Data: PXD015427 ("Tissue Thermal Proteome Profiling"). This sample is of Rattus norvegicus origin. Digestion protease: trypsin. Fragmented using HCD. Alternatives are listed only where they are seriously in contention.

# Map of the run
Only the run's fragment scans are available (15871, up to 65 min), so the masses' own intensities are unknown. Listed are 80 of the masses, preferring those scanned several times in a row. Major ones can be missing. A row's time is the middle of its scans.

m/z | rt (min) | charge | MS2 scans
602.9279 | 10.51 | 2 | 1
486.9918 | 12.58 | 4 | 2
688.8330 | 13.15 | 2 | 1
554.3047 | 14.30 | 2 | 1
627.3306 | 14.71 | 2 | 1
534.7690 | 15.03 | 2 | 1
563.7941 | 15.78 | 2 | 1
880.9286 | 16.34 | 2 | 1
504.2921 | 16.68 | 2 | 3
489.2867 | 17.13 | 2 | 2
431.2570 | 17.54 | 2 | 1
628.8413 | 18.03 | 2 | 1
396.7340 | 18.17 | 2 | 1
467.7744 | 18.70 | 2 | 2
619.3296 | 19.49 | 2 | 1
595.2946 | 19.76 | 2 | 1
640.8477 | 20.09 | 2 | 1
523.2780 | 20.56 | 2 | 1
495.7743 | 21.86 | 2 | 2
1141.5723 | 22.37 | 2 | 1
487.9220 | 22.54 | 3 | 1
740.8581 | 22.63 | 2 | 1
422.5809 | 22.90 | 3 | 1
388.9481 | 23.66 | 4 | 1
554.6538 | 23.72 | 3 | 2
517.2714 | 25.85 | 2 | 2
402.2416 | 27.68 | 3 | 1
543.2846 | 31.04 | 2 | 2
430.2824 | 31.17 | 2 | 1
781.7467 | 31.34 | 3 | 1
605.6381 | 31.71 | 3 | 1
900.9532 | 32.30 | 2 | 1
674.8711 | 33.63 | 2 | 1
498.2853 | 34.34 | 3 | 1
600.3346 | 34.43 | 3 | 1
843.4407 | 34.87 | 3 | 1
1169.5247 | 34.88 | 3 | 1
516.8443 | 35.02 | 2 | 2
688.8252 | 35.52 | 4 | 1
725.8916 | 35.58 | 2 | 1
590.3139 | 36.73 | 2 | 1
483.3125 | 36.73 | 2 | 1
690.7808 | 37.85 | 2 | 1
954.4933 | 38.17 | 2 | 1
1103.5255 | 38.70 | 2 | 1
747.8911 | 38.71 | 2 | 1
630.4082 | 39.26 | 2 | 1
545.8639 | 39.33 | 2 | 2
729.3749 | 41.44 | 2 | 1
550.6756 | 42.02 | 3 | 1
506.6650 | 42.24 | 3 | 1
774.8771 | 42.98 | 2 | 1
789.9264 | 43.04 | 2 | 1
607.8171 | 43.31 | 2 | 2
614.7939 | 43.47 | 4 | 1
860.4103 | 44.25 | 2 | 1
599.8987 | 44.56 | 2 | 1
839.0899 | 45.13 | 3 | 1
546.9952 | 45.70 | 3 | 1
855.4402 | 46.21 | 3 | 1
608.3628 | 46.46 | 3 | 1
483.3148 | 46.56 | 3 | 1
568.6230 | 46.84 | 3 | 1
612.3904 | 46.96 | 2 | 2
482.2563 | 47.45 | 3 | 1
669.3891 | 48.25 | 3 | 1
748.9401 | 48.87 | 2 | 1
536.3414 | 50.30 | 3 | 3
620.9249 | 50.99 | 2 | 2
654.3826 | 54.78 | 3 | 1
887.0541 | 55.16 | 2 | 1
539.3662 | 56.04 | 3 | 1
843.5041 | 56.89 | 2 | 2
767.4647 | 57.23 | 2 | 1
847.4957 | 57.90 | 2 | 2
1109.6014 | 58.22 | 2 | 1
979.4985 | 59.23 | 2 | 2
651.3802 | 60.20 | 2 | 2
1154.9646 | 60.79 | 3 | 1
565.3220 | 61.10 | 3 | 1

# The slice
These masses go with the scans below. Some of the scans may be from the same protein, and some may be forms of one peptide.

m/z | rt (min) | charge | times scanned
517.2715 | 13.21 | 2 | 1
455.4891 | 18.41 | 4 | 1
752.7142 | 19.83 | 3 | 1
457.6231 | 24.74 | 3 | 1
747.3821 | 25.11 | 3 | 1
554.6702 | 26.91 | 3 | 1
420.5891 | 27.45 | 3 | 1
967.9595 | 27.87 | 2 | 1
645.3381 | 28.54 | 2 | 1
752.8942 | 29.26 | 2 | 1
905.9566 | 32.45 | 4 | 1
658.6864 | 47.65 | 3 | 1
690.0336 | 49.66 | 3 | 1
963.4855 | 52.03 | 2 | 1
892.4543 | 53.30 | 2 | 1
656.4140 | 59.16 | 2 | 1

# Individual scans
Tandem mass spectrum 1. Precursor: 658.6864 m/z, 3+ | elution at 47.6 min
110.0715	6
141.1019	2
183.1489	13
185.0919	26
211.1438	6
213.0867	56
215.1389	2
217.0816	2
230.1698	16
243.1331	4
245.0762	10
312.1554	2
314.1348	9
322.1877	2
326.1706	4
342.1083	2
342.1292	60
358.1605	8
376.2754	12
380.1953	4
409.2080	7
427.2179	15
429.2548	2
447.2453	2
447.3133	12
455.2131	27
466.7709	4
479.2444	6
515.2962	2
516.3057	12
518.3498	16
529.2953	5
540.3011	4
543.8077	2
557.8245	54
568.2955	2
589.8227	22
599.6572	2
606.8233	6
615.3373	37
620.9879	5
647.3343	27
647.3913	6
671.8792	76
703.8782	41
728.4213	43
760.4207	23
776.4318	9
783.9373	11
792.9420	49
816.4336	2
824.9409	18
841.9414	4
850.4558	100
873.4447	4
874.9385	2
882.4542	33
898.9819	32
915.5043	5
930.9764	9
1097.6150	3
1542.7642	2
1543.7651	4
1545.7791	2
Peptide candidates:
#1 IPDEIIDM[Oxidation]VREEAAK[TMT6plex] (prob. 99%)
Marked peaks:
376.2754 → y1
447.3133 → y2
518.3498 → y3
647.3913 → y4
776.4318 → y5
466.7709 → y6^2
516.3057 → y7^2
589.8227 → y8^2
647.3343 → y9^2
703.8782 → y10^2
760.4207 → y11^2
824.9409 → y12^2
882.4542 → y13^2
930.9764 → y14^2
620.9879 → y14^3
211.1438 → b2
326.1706 → b3
455.2131 → b4
568.2955 → b5
915.5043 → y6-NH3
557.8245 → y8-CH4SO^2
615.3373 → y9-CH4SO^2
671.8792 → y10-CH4SO^2
728.4213 → y11-CH4SO^2
792.9420 → y12-CH4SO^2
816.4336 → y12-NH3^2
850.4558 → y13-CH4SO^2
873.4447 → y13-H2O^2
898.9819 → y14-CH4SO^2
183.1489 → a2
427.2179 → a4
540.3011 → a5
342.1292 → PDE internal
358.1605 → DEI internal
230.1698 → tag ion

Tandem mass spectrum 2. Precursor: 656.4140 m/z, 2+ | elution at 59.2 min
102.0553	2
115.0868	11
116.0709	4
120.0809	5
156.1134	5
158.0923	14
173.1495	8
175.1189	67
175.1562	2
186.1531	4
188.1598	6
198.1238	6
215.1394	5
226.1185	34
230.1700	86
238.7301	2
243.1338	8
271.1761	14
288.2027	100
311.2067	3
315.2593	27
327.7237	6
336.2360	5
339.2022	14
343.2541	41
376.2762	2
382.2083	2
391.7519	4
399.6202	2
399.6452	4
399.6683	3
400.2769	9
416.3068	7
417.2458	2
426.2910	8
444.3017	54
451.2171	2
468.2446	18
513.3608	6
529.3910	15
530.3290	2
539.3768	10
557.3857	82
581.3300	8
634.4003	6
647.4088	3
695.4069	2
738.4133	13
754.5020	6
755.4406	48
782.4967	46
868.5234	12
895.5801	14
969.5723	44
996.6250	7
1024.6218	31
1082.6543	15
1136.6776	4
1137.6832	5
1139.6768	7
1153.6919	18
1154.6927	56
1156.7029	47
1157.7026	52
Peptide candidates:
#1 [TMT6plex]-LTLPQLEIR (prob. 99%)
Marked peaks:
175.1189 → y1
288.2027 → y2
417.2458 → y3
530.3290 → y4
755.4406 → y6
868.5234 → y7
969.5723 → y8
343.2541 → b1
444.3017 → b2
557.3857 → b3
782.4967 → b5
895.5801 → b6
1024.6218 → b7
158.0923 → y1-NH3
271.1761 → y2-NH3
738.4133 → y6-NH3
426.2910 → b2-H2O
539.3768 → b3-H2O
315.2593 → a1
416.3068 → a2
529.3910 → a3
754.5020 → a5
996.6250 → a7
647.4088 → precursor-H2O^2
198.1238 → PQ-CO internal
215.1394 → TL internal
226.1185 → PQ internal
243.1338 → LE internal
339.2022 → LPQ internal
468.2446 → PQLE internal
581.3300 → PQLEI internal
102.0553 → E immonium
230.1700 → tag ion

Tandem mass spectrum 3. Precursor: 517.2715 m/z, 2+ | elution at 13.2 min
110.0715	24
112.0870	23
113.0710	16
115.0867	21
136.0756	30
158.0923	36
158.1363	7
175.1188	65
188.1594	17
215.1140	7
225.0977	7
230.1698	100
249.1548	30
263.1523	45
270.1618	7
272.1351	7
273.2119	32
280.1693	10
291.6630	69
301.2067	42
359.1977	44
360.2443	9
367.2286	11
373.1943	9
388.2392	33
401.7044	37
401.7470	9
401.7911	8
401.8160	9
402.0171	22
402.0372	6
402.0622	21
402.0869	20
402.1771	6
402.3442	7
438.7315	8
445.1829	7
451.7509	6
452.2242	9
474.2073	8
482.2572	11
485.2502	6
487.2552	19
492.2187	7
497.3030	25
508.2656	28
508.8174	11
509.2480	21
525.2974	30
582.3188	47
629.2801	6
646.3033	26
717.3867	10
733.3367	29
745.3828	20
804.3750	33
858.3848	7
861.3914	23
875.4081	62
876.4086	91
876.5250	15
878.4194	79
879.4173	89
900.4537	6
Peptide candidates:
#1 [TMT6plex]-ASHGYGGR (prob. 99%)
Marked peaks:
175.1188 → y1
452.2242 → y4
509.2480 → y5
646.3033 → y6
733.3367 → y7
301.2067 → b1
388.2392 → b2
525.2974 → b3
582.3188 → b4
291.6630 → b4^2
745.3828 → b5
373.1943 → b5^2
401.7044 → b6^2
158.0923 → y1-NH3
215.1140 → y2-NH3
272.1351 → y3-NH3
492.2187 → y5-NH3
629.2801 → y6-NH3
273.2119 → a1
360.2443 → a2
497.3030 → a3
717.3867 → a5
508.2656 → precursor-H2O^2
225.0977 → SH internal
445.1829 → SHGY internal
110.0715 → H immonium
112.0870 → R-NH3 immonium
136.0756 → Y immonium
230.1698 → tag ion

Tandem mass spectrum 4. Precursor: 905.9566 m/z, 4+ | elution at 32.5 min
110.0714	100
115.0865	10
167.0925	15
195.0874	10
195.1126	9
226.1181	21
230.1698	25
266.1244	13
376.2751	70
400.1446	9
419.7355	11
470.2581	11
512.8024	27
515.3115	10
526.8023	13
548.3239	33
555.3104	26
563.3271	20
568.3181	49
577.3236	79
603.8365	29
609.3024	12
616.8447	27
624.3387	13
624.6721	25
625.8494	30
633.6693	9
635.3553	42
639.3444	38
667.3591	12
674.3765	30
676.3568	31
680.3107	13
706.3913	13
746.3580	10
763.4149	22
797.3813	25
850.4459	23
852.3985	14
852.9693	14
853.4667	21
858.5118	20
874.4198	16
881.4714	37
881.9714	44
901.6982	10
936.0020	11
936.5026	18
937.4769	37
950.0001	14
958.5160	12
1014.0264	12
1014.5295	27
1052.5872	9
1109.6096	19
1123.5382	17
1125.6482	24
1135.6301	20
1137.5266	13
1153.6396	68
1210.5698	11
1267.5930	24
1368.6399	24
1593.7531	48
Peptide candidates:
#1 [TMT6plex]-ERPPETLTPPPPYGHQPQTGSGESSGASGDK[TMT6plex] picked at isotope +1 (prob. 98%)
Marked peaks:
376.2751 → y1
548.3239 → y3
635.3553 → y4
706.3913 → y5
763.4149 → y6
850.4459 → y7
937.4769 → y8
1123.5382 → y10
1210.5698 → y11
1267.5930 → y12
1368.6399 → y13
1593.7531 → y15
797.3813 → y15^2
515.3115 → b2
419.7355 → b5^2
470.2581 → b6^2
1052.5872 → b7
526.8023 → b7^2
1153.6396 → b8
577.3236 → b8^2
625.8494 → b9^2
674.3765 → b10^2
881.4714 → b14^2
950.0001 → b15^2
633.6693 → b15^3
1014.0264 → b16^2
676.3568 → b16^3
852.3985 → y16-H2O^2
1135.6301 → b8-H2O
568.3181 → b8-H2O^2
616.8447 → b9-H2O^2
1125.6482 → a8
167.0925 → GH-CO internal
195.0874 → GH internal
195.1126 → PP internal
226.1181 → QP internal
266.1244 → HQ internal
609.3024 → PPPPYG internal
680.3107 → PPYGHQ internal
110.0714 → H immonium
230.1698 → tag ion
881.9714 → b14^2 M+1
1014.5295 → b16^2 M+1

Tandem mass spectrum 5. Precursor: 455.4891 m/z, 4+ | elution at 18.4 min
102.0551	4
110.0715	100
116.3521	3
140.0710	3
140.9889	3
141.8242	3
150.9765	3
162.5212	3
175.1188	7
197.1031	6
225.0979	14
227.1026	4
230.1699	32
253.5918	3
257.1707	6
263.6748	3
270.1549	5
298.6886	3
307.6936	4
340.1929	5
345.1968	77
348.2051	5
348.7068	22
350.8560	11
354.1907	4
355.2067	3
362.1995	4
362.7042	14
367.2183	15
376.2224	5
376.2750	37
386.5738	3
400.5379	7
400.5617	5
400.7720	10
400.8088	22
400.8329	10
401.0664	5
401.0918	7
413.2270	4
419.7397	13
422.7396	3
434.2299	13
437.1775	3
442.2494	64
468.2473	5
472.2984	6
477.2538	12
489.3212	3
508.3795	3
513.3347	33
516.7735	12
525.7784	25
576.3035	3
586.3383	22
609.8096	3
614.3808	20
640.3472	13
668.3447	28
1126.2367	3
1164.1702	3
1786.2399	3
Peptide candidates:
#1 [TMT6plex]-DPPETPDSHTHK[TMT6plex] (prob. 99%)
Marked peaks:
376.2750 → y1
513.3347 → y2
257.1707 → y2^2
614.3808 → y3
307.6936 → y3^2
376.2224 → y4^2
419.7397 → y5^2
477.2538 → y6^2
525.7784 → y7^2
350.8560 → y7^3
576.3035 → y8^2
345.1968 → b1
442.2494 → b2
668.3447 → b4
298.6886 → y3-H2O^2
367.2183 → y4-H2O^2
468.2473 → y6-H2O^2
516.7735 → y7-H2O^2
640.3472 → a4
197.1031 → SH-CO internal
225.0979 → SH internal
227.1026 → PE internal
437.1775 → PDSH internal
102.0551 → E immonium
110.0715 → H immonium
230.1699 → tag ion

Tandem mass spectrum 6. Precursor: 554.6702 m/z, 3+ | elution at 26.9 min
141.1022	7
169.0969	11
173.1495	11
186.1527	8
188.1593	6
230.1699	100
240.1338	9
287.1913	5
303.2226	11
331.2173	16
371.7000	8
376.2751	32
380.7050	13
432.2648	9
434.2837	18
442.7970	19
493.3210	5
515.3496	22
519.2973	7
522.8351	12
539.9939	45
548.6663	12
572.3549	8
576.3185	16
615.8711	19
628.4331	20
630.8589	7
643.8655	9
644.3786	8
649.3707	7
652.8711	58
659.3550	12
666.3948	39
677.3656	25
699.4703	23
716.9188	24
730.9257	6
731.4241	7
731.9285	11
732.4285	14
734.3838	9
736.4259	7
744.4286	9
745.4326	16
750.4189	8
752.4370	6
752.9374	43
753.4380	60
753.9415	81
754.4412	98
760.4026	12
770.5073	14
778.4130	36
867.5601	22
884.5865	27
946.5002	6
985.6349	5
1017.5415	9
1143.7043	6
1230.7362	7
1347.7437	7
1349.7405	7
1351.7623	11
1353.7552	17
Peptide candidates:
#1 [TMT6plex]-TTSGTTPAAIRK[TMT6plex] (prob. 99%)
Marked peaks:
376.2751 → y1
884.5865 → y6
442.7970 → y6^2
985.6349 → y7
493.3210 → y7^2
1143.7043 → y9
572.3549 → y9^2
1230.7362 → y10
615.8711 → y10^2
666.3948 → y11^2
331.2173 → b1
432.2648 → b2
519.2973 → b3
576.3185 → b4
677.3656 → b5
778.4130 → b6
946.5002 → b8
1017.5415 → b9
643.8655 → b11^2
515.3496 → y2-NH3
628.4331 → y3-NH3
699.4703 → y4-NH3
770.5073 → y5-NH3
867.5601 → y6-NH3
434.2837 → y6-NH3^2
659.3550 → b5-H2O
760.4026 → b6-H2O
303.2226 → a1
649.3707 → a5
750.4189 → a6
548.6663 → precursor-H2O^3
240.1338 → PAA internal
230.1699 → tag ion

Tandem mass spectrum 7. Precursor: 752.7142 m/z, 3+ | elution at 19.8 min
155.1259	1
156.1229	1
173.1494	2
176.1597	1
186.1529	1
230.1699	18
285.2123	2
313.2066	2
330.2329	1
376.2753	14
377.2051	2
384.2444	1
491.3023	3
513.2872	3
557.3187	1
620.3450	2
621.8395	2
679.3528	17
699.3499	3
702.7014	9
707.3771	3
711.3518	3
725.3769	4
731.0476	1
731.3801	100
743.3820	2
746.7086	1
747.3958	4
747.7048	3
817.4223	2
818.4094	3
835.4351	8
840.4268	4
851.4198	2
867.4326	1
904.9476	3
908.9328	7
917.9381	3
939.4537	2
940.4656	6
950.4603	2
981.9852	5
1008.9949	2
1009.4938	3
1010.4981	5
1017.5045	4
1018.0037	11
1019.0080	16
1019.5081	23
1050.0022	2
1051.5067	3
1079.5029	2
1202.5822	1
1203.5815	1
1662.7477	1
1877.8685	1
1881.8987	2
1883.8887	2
Peptide candidates:
#1 [TMT6plex]-M[Oxidation]AEGEGK[TMT6plex]EDQSEDK[TMT6plex] (prob. 99%)
Marked peaks:
376.2753 → y1
491.3023 → y2
620.3450 → y3
707.3771 → y4
835.4351 → y5
950.4603 → y6
1079.5029 → y7
747.3958 → y9^2
840.4268 → y11^2
904.9476 → y12^2
940.4656 → y13^2
377.2051 → b1
711.3518 → b9^2
817.4223 → y5-H2O
818.4094 → y5-NH3
384.2444 → b2-CH4SO
513.2872 → b3-CH4SO
699.3499 → b5-CH4SO
731.3801 → precursor-CH4SO^3
746.7086 → precursor-H2O^3
230.1699 → tag ion

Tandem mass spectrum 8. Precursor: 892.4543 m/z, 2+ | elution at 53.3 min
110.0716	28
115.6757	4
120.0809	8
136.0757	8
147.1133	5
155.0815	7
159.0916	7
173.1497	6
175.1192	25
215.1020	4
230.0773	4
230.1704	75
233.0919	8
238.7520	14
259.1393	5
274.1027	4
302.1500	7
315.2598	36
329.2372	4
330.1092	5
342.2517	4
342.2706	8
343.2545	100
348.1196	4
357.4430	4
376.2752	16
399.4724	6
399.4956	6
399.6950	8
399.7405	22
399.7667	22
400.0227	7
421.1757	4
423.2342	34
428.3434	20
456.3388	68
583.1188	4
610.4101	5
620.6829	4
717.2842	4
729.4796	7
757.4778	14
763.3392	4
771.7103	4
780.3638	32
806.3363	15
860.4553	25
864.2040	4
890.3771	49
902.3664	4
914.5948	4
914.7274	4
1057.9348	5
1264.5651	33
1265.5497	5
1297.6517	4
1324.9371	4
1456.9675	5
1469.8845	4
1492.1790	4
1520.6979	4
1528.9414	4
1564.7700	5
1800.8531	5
Peptide candidates: no reliable match

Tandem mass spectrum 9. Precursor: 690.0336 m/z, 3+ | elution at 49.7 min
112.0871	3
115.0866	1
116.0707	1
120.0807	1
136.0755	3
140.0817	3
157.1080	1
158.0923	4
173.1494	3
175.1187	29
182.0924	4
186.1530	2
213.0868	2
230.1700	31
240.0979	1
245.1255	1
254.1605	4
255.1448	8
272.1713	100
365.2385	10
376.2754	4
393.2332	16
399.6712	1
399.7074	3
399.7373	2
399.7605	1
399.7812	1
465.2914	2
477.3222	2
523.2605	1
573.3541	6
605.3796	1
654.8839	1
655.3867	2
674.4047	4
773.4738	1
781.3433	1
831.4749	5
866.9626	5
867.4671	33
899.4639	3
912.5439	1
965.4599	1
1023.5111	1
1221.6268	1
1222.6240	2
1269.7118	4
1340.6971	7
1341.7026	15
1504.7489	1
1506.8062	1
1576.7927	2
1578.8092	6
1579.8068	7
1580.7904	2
Peptide candidates:
#1 [TMT6plex]-YPLAVRPFYTM[Oxidation]PDPR (prob. 99%)
Marked peaks:
175.1187 → y1
272.1713 → y2
1578.8092 → y13
393.2332 → b1
674.4047 → b4
773.4738 → b5
465.2914 → b6^2
157.1080 → y1-H2O
158.0923 → y1-NH3
254.1605 → y2-H2O
255.1448 → y2-NH3
912.5439 → b6-NH3
365.2385 → a1
213.0868 → PD internal
112.0871 → R-NH3 immonium
120.0807 → F immonium
136.0755 → Y immonium
230.1700 → tag ion
1579.8068 → y13 M+1

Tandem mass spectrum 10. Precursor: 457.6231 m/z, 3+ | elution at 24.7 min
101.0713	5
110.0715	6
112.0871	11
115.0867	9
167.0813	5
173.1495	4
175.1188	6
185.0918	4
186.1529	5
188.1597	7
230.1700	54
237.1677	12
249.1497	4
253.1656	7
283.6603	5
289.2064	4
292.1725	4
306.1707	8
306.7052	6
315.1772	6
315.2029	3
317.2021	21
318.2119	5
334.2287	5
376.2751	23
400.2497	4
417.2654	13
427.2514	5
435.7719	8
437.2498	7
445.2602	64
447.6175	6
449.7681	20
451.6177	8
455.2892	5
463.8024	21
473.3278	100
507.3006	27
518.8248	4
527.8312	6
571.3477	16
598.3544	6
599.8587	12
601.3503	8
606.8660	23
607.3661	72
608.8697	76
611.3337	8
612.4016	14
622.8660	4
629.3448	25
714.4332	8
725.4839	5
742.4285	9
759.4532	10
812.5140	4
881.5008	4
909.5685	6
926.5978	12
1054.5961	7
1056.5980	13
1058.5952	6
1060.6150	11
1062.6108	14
Peptide candidates:
#1 [TMT6plex]-SQPSLRPK[TMT6plex] (prob. 99%)
Marked peaks:
376.2751 → y1
473.3278 → y2
237.1677 → y2^2
926.5978 → y6
463.8024 → y6^2
527.8312 → y7^2
317.2021 → b1
445.2602 → b2
629.3448 → b4
742.4285 → b5
449.7681 → b6^2
612.4016 → y3-NH3
306.7052 → y3-NH3^2
725.4839 → y4-NH3
812.5140 → y5-NH3
909.5685 → y6-NH3
455.2892 → y6-NH3^2
518.8248 → y7-H2O^2
427.2514 → b2-H2O
611.3337 → b4-H2O
881.5008 → b6-NH3
289.2064 → a1
417.2654 → a2
601.3503 → a4
714.4332 → a5
451.6177 → precursor-H2O^3
167.0813 → PS-H2O internal
185.0918 → PS internal
101.0713 → Q immonium
112.0871 → R-NH3 immonium
230.1700 → tag ion

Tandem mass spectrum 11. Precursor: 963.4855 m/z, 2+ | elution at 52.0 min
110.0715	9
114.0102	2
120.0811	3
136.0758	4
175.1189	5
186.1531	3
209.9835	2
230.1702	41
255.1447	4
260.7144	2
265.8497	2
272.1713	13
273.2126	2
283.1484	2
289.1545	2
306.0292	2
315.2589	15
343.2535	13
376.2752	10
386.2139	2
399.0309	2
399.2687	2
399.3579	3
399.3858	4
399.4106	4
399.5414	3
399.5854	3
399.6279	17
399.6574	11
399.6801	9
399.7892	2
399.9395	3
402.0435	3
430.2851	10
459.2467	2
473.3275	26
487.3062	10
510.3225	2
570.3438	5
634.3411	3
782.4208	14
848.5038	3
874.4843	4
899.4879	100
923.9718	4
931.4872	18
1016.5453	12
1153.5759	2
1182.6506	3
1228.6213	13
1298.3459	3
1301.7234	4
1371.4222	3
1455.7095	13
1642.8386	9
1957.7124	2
Peptide candidates:
#1 [TMT6plex]-LSGM[Oxidation]PDLSLSFM[Oxidation]NPR (prob. 99%)
Marked peaks:
175.1189 → y1
272.1713 → y2
386.2139 → y3
343.2535 → b1
430.2851 → b2
487.3062 → b3
634.3411 → b4
255.1447 → y2-NH3
1016.5453 → y9-CH4SO
1228.6213 → y11-CH4SO
570.3438 → b4-CH4SO
782.4208 → b6-CH4SO
1182.6506 → b10-CH4SO
315.2589 → a1
931.4872 → precursor-CH4SO^2
120.0811 → F immonium
230.1702 → tag ion

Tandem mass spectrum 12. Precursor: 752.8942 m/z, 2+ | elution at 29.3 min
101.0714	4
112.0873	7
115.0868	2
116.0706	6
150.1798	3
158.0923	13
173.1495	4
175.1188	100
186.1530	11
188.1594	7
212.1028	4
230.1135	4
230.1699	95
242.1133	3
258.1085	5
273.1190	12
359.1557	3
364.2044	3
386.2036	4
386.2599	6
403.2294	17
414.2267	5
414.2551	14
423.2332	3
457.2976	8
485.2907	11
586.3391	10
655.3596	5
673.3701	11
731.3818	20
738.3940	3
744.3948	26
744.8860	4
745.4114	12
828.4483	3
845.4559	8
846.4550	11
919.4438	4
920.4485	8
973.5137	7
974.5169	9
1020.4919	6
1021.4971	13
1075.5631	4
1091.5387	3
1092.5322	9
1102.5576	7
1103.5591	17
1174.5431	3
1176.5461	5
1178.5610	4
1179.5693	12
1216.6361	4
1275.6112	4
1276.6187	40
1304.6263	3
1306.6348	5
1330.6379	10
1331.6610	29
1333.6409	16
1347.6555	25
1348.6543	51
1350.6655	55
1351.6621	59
Peptide candidates:
#1 [TMT6plex]-PSATSATQELDR (prob. 99%)
Marked peaks:
175.1188 → y1
403.2294 → y3
919.4438 → y8
1020.4919 → y9
1091.5387 → y10
1178.5610 → y11
414.2551 → b2
485.2907 → b3
586.3391 → b4
673.3701 → b5
845.4559 → b7
973.5137 → b8
1102.5576 → b9
158.0923 → y1-NH3
273.1190 → y2-NH3
386.2036 → y3-NH3
655.3596 → b5-H2O
386.2599 → a2
457.2976 → a3
359.1557 → TQE internal
101.0714 → Q immonium
112.0873 → R-NH3 immonium
230.1699 → tag ion

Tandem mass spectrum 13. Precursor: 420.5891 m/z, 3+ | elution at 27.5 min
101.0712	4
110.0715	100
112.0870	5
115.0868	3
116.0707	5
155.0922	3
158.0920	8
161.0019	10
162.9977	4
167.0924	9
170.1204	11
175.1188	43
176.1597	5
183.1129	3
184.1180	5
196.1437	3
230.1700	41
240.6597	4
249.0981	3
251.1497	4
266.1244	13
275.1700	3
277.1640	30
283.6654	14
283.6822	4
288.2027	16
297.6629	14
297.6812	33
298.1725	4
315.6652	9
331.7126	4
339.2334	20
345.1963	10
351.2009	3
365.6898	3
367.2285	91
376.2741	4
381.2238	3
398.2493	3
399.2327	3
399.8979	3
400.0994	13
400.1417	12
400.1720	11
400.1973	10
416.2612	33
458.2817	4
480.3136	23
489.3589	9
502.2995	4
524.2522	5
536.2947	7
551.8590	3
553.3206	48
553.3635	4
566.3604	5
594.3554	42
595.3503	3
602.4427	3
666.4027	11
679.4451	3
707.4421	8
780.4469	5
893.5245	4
Peptide candidates:
#1 [TMT6plex]-HINIHQLR (prob. 99%)
Marked peaks:
175.1188 → y1
288.2027 → y2
416.2612 → y3
553.3206 → y4
277.1640 → y4^2
666.4027 → y5
780.4469 → y6
893.5245 → y7
367.2285 → b1
184.1180 → b1^2
480.3136 → b2
240.6597 → b2^2
594.3554 → b3
297.6812 → b3^2
707.4421 → b4
158.0920 → y1-NH3
398.2493 → y3-H2O
399.2327 → y3-NH3
536.2947 → y4-NH3
339.2334 → a1
566.3604 → a3
679.4451 → a4
251.1497 → IH internal
266.1244 → HQ internal
101.0712 → Q immonium
110.0715 → H immonium
112.0870 → R-NH3 immonium
230.1700 → tag ion

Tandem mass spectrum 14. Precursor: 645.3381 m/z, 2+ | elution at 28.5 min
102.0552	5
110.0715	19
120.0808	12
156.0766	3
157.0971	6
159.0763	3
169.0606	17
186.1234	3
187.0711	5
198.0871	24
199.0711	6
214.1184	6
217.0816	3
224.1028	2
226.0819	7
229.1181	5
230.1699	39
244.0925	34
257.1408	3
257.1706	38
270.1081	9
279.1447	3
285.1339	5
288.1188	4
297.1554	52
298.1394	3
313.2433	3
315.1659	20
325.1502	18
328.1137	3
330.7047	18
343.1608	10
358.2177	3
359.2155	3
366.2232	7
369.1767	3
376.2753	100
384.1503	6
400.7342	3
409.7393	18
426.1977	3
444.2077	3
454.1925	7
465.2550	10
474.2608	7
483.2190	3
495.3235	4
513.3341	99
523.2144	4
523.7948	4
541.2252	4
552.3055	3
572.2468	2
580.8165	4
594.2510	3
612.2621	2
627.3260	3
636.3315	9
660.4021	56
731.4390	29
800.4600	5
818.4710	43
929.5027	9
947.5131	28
Peptide candidates:
#1 EGGVESAFHK[TMT6plex] (prob. 99%)
Marked peaks:
376.2753 → y1
513.3341 → y2
660.4021 → y3
731.4390 → y4
818.4710 → y5
409.7393 → y5^2
947.5131 → y6
474.2608 → y6^2
523.7948 → y7^2
552.3055 → y8^2
580.8165 → y9^2
187.0711 → b2
244.0925 → b3
343.1608 → b4
495.3235 → y2-H2O
800.4600 → y5-H2O
400.7342 → y5-H2O^2
929.5027 → y6-H2O
465.2550 → y6-H2O^2
169.0606 → b2-H2O
226.0819 → b3-H2O
325.1502 → b4-H2O
454.1925 → b5-H2O
541.2252 → b6-H2O
612.2621 → b7-H2O
102.0552 → a1
159.0763 → a2
315.1659 → a4
636.3315 → precursor-H2O^2
157.0971 → GV internal
199.0711 → ES-H2O internal
214.1184 → GGV internal
217.0816 → ES internal
229.1181 → VE internal
257.1408 → FH-CO internal
270.1081 → ESA-H2O internal
285.1339 → FH internal
288.1188 → ESA internal
110.0715 → H immonium
120.0808 → F immonium
230.1699 → tag ion

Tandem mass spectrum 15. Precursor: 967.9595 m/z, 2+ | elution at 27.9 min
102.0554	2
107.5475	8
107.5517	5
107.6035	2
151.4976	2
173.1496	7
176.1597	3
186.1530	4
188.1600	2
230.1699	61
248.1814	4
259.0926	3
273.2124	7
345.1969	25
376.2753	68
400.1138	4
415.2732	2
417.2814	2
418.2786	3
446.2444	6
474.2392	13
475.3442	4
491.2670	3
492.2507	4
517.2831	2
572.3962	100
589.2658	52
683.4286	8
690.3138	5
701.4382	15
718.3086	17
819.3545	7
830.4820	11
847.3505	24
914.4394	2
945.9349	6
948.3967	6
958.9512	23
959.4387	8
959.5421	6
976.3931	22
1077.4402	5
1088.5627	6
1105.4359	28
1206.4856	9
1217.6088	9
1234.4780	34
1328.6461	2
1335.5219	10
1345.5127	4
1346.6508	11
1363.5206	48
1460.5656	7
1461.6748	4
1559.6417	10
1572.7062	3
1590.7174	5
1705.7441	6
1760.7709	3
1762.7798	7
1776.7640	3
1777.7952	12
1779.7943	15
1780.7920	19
Peptide candidates:
#1 [TMT6plex]-DEDEEEEEEPVK[TMT6plex] (prob. 99%)
Marked peaks:
376.2753 → y1
475.3442 → y2
572.3962 → y3
701.4382 → y4
830.4820 → y5
1088.5627 → y7
1217.6088 → y8
1346.6508 → y9
1461.6748 → y10
1590.7174 → y11
345.1969 → b1
474.2392 → b2
589.2658 → b3
718.3086 → b4
847.3505 → b5
976.3931 → b6
1105.4359 → b7
1234.4780 → b8
1363.5206 → b9
1460.5656 → b10
1559.6417 → b11
683.4286 → y4-H2O
1328.6461 → y9-H2O
1572.7062 → y11-H2O
1345.5127 → b9-H2O
446.2444 → a2
690.3138 → a4
819.3545 → a5
948.3967 → a6
1077.4402 → a7
1206.4856 → a8
1335.5219 → a9
958.9512 → precursor-H2O^2
959.4387 → precursor-NH3^2
259.0926 → EE internal
102.0554 → E immonium
230.1699 → tag ion

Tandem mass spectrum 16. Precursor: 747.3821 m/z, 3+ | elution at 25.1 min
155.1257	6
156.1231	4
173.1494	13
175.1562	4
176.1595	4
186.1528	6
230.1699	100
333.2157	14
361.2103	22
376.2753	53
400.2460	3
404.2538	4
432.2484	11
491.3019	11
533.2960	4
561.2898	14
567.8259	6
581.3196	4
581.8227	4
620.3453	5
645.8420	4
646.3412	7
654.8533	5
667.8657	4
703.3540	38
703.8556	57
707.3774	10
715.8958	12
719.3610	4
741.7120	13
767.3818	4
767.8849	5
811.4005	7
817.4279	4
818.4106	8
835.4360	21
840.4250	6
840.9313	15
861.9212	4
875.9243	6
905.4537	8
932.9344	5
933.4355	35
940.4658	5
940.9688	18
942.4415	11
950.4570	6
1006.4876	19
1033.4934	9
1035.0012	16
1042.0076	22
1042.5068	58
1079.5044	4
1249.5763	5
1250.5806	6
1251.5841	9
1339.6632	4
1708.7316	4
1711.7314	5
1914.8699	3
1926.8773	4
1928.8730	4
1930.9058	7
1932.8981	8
Compared with scan 7, this peptide measures about 16.00 Da lighter. Shared peaks include that scan's y2, y3, y4, y5, y6, y7, y11^2 and y13^2. Shifted by that mass, divided by the ion's charge: scan 7's b1 to 361.2103, b9^2 to 703.3540.
Peptide candidates:
#1 [TMT6plex]-MAEGEGK[TMT6plex]EDQSEDK[TMT6plex] (prob. 99%)
Marked peaks:
376.2753 → y1
491.3019 → y2
620.3453 → y3
707.3774 → y4
835.4360 → y5
950.4570 → y6
1079.5044 → y7
840.4250 → y11^2
940.4658 → y13^2
361.2103 → b1
432.2484 → b2
561.2898 → b3
581.3196 → b7^2
645.8420 → b8^2
703.3540 → b9^2
767.3818 → b10^2
932.9344 → b13^2
817.4279 → y5-H2O
818.4106 → y5-NH3
933.4355 → y6-NH3
333.2157 → a1
404.2538 → a2
533.2960 → a3
741.7120 → precursor-NH3^3
230.1699 → tag ion
581.8227 → b7^2 M+1
703.8556 → b9^2 M+1
767.8849 → b10^2 M+1

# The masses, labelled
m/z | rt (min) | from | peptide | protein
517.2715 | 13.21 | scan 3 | [TMT6plex]-ASHGYGGR | Hcls1
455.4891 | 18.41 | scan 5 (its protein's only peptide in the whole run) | [TMT6plex]-DPPETPDSHTHK[TMT6plex] | Dpep2 (rests on one peptide)
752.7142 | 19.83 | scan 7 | [TMT6plex]-M[Oxidation]AEGEGK[TMT6plex]EDQSEDK[TMT6plex] | Tgfb1i1
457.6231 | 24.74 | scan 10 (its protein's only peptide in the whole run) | [TMT6plex]-SQPSLRPK[TMT6plex] | Col1a2 (rests on one peptide)
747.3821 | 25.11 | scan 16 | [TMT6plex]-MAEGEGK[TMT6plex]EDQSEDK[TMT6plex] | Tgfb1i1
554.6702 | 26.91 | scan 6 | [TMT6plex]-TTSGTTPAAIRK[TMT6plex] | Capg
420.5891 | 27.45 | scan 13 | [TMT6plex]-HINIHQLR | Hcls1
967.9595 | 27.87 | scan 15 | [TMT6plex]-DEDEEEEEEPVK[TMT6plex] | Ncl
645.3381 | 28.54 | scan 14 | EGGVESAFHK[TMT6plex] | Capg
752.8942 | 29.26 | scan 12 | [TMT6plex]-PSATSATQELDR | Tgfb1i1
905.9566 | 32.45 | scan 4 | [TMT6plex]-ERPPETLTPPPPYGHQPQTGSGESSGASGDK[TMT6plex] picked at isotope +1 | Tgfb1i1
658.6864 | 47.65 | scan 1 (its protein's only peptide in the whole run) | IPDEIIDM[Oxidation]VREEAAK[TMT6plex] | Lsm4 (rests on one peptide)
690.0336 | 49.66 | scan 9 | [TMT6plex]-YPLAVRPFYTM[Oxidation]PDPR | Dars1
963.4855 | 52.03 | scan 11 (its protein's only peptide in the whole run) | [TMT6plex]-LSGM[Oxidation]PDLSLSFM[Oxidation]NPR | Ap3m1 (rests on one peptide)
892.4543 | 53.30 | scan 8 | unassigned | -
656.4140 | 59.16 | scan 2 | [TMT6plex]-LTLPQLEIR | Agt

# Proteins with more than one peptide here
- Scans 3 and 13: 2 peptides of Hematopoietic lineage cell-specific protein (Hcls1, Q68FX4). These scans cover residues 51-58 and 79-86 of its 476 residues.
- Scans 4, 7, 12 and 16: 3 peptides of Transforming growth factor beta-1-induced transcript 1 protein (Tgfb1i1, Q99PD6). These scans cover residues 26-56, 120-133 and 149-160 of its 461 residues.
- Scans 6 and 14: 2 peptides of Macrophage-capping protein (Capg, Q6AYC4). These scans cover residues 118-139 of its 349 residues.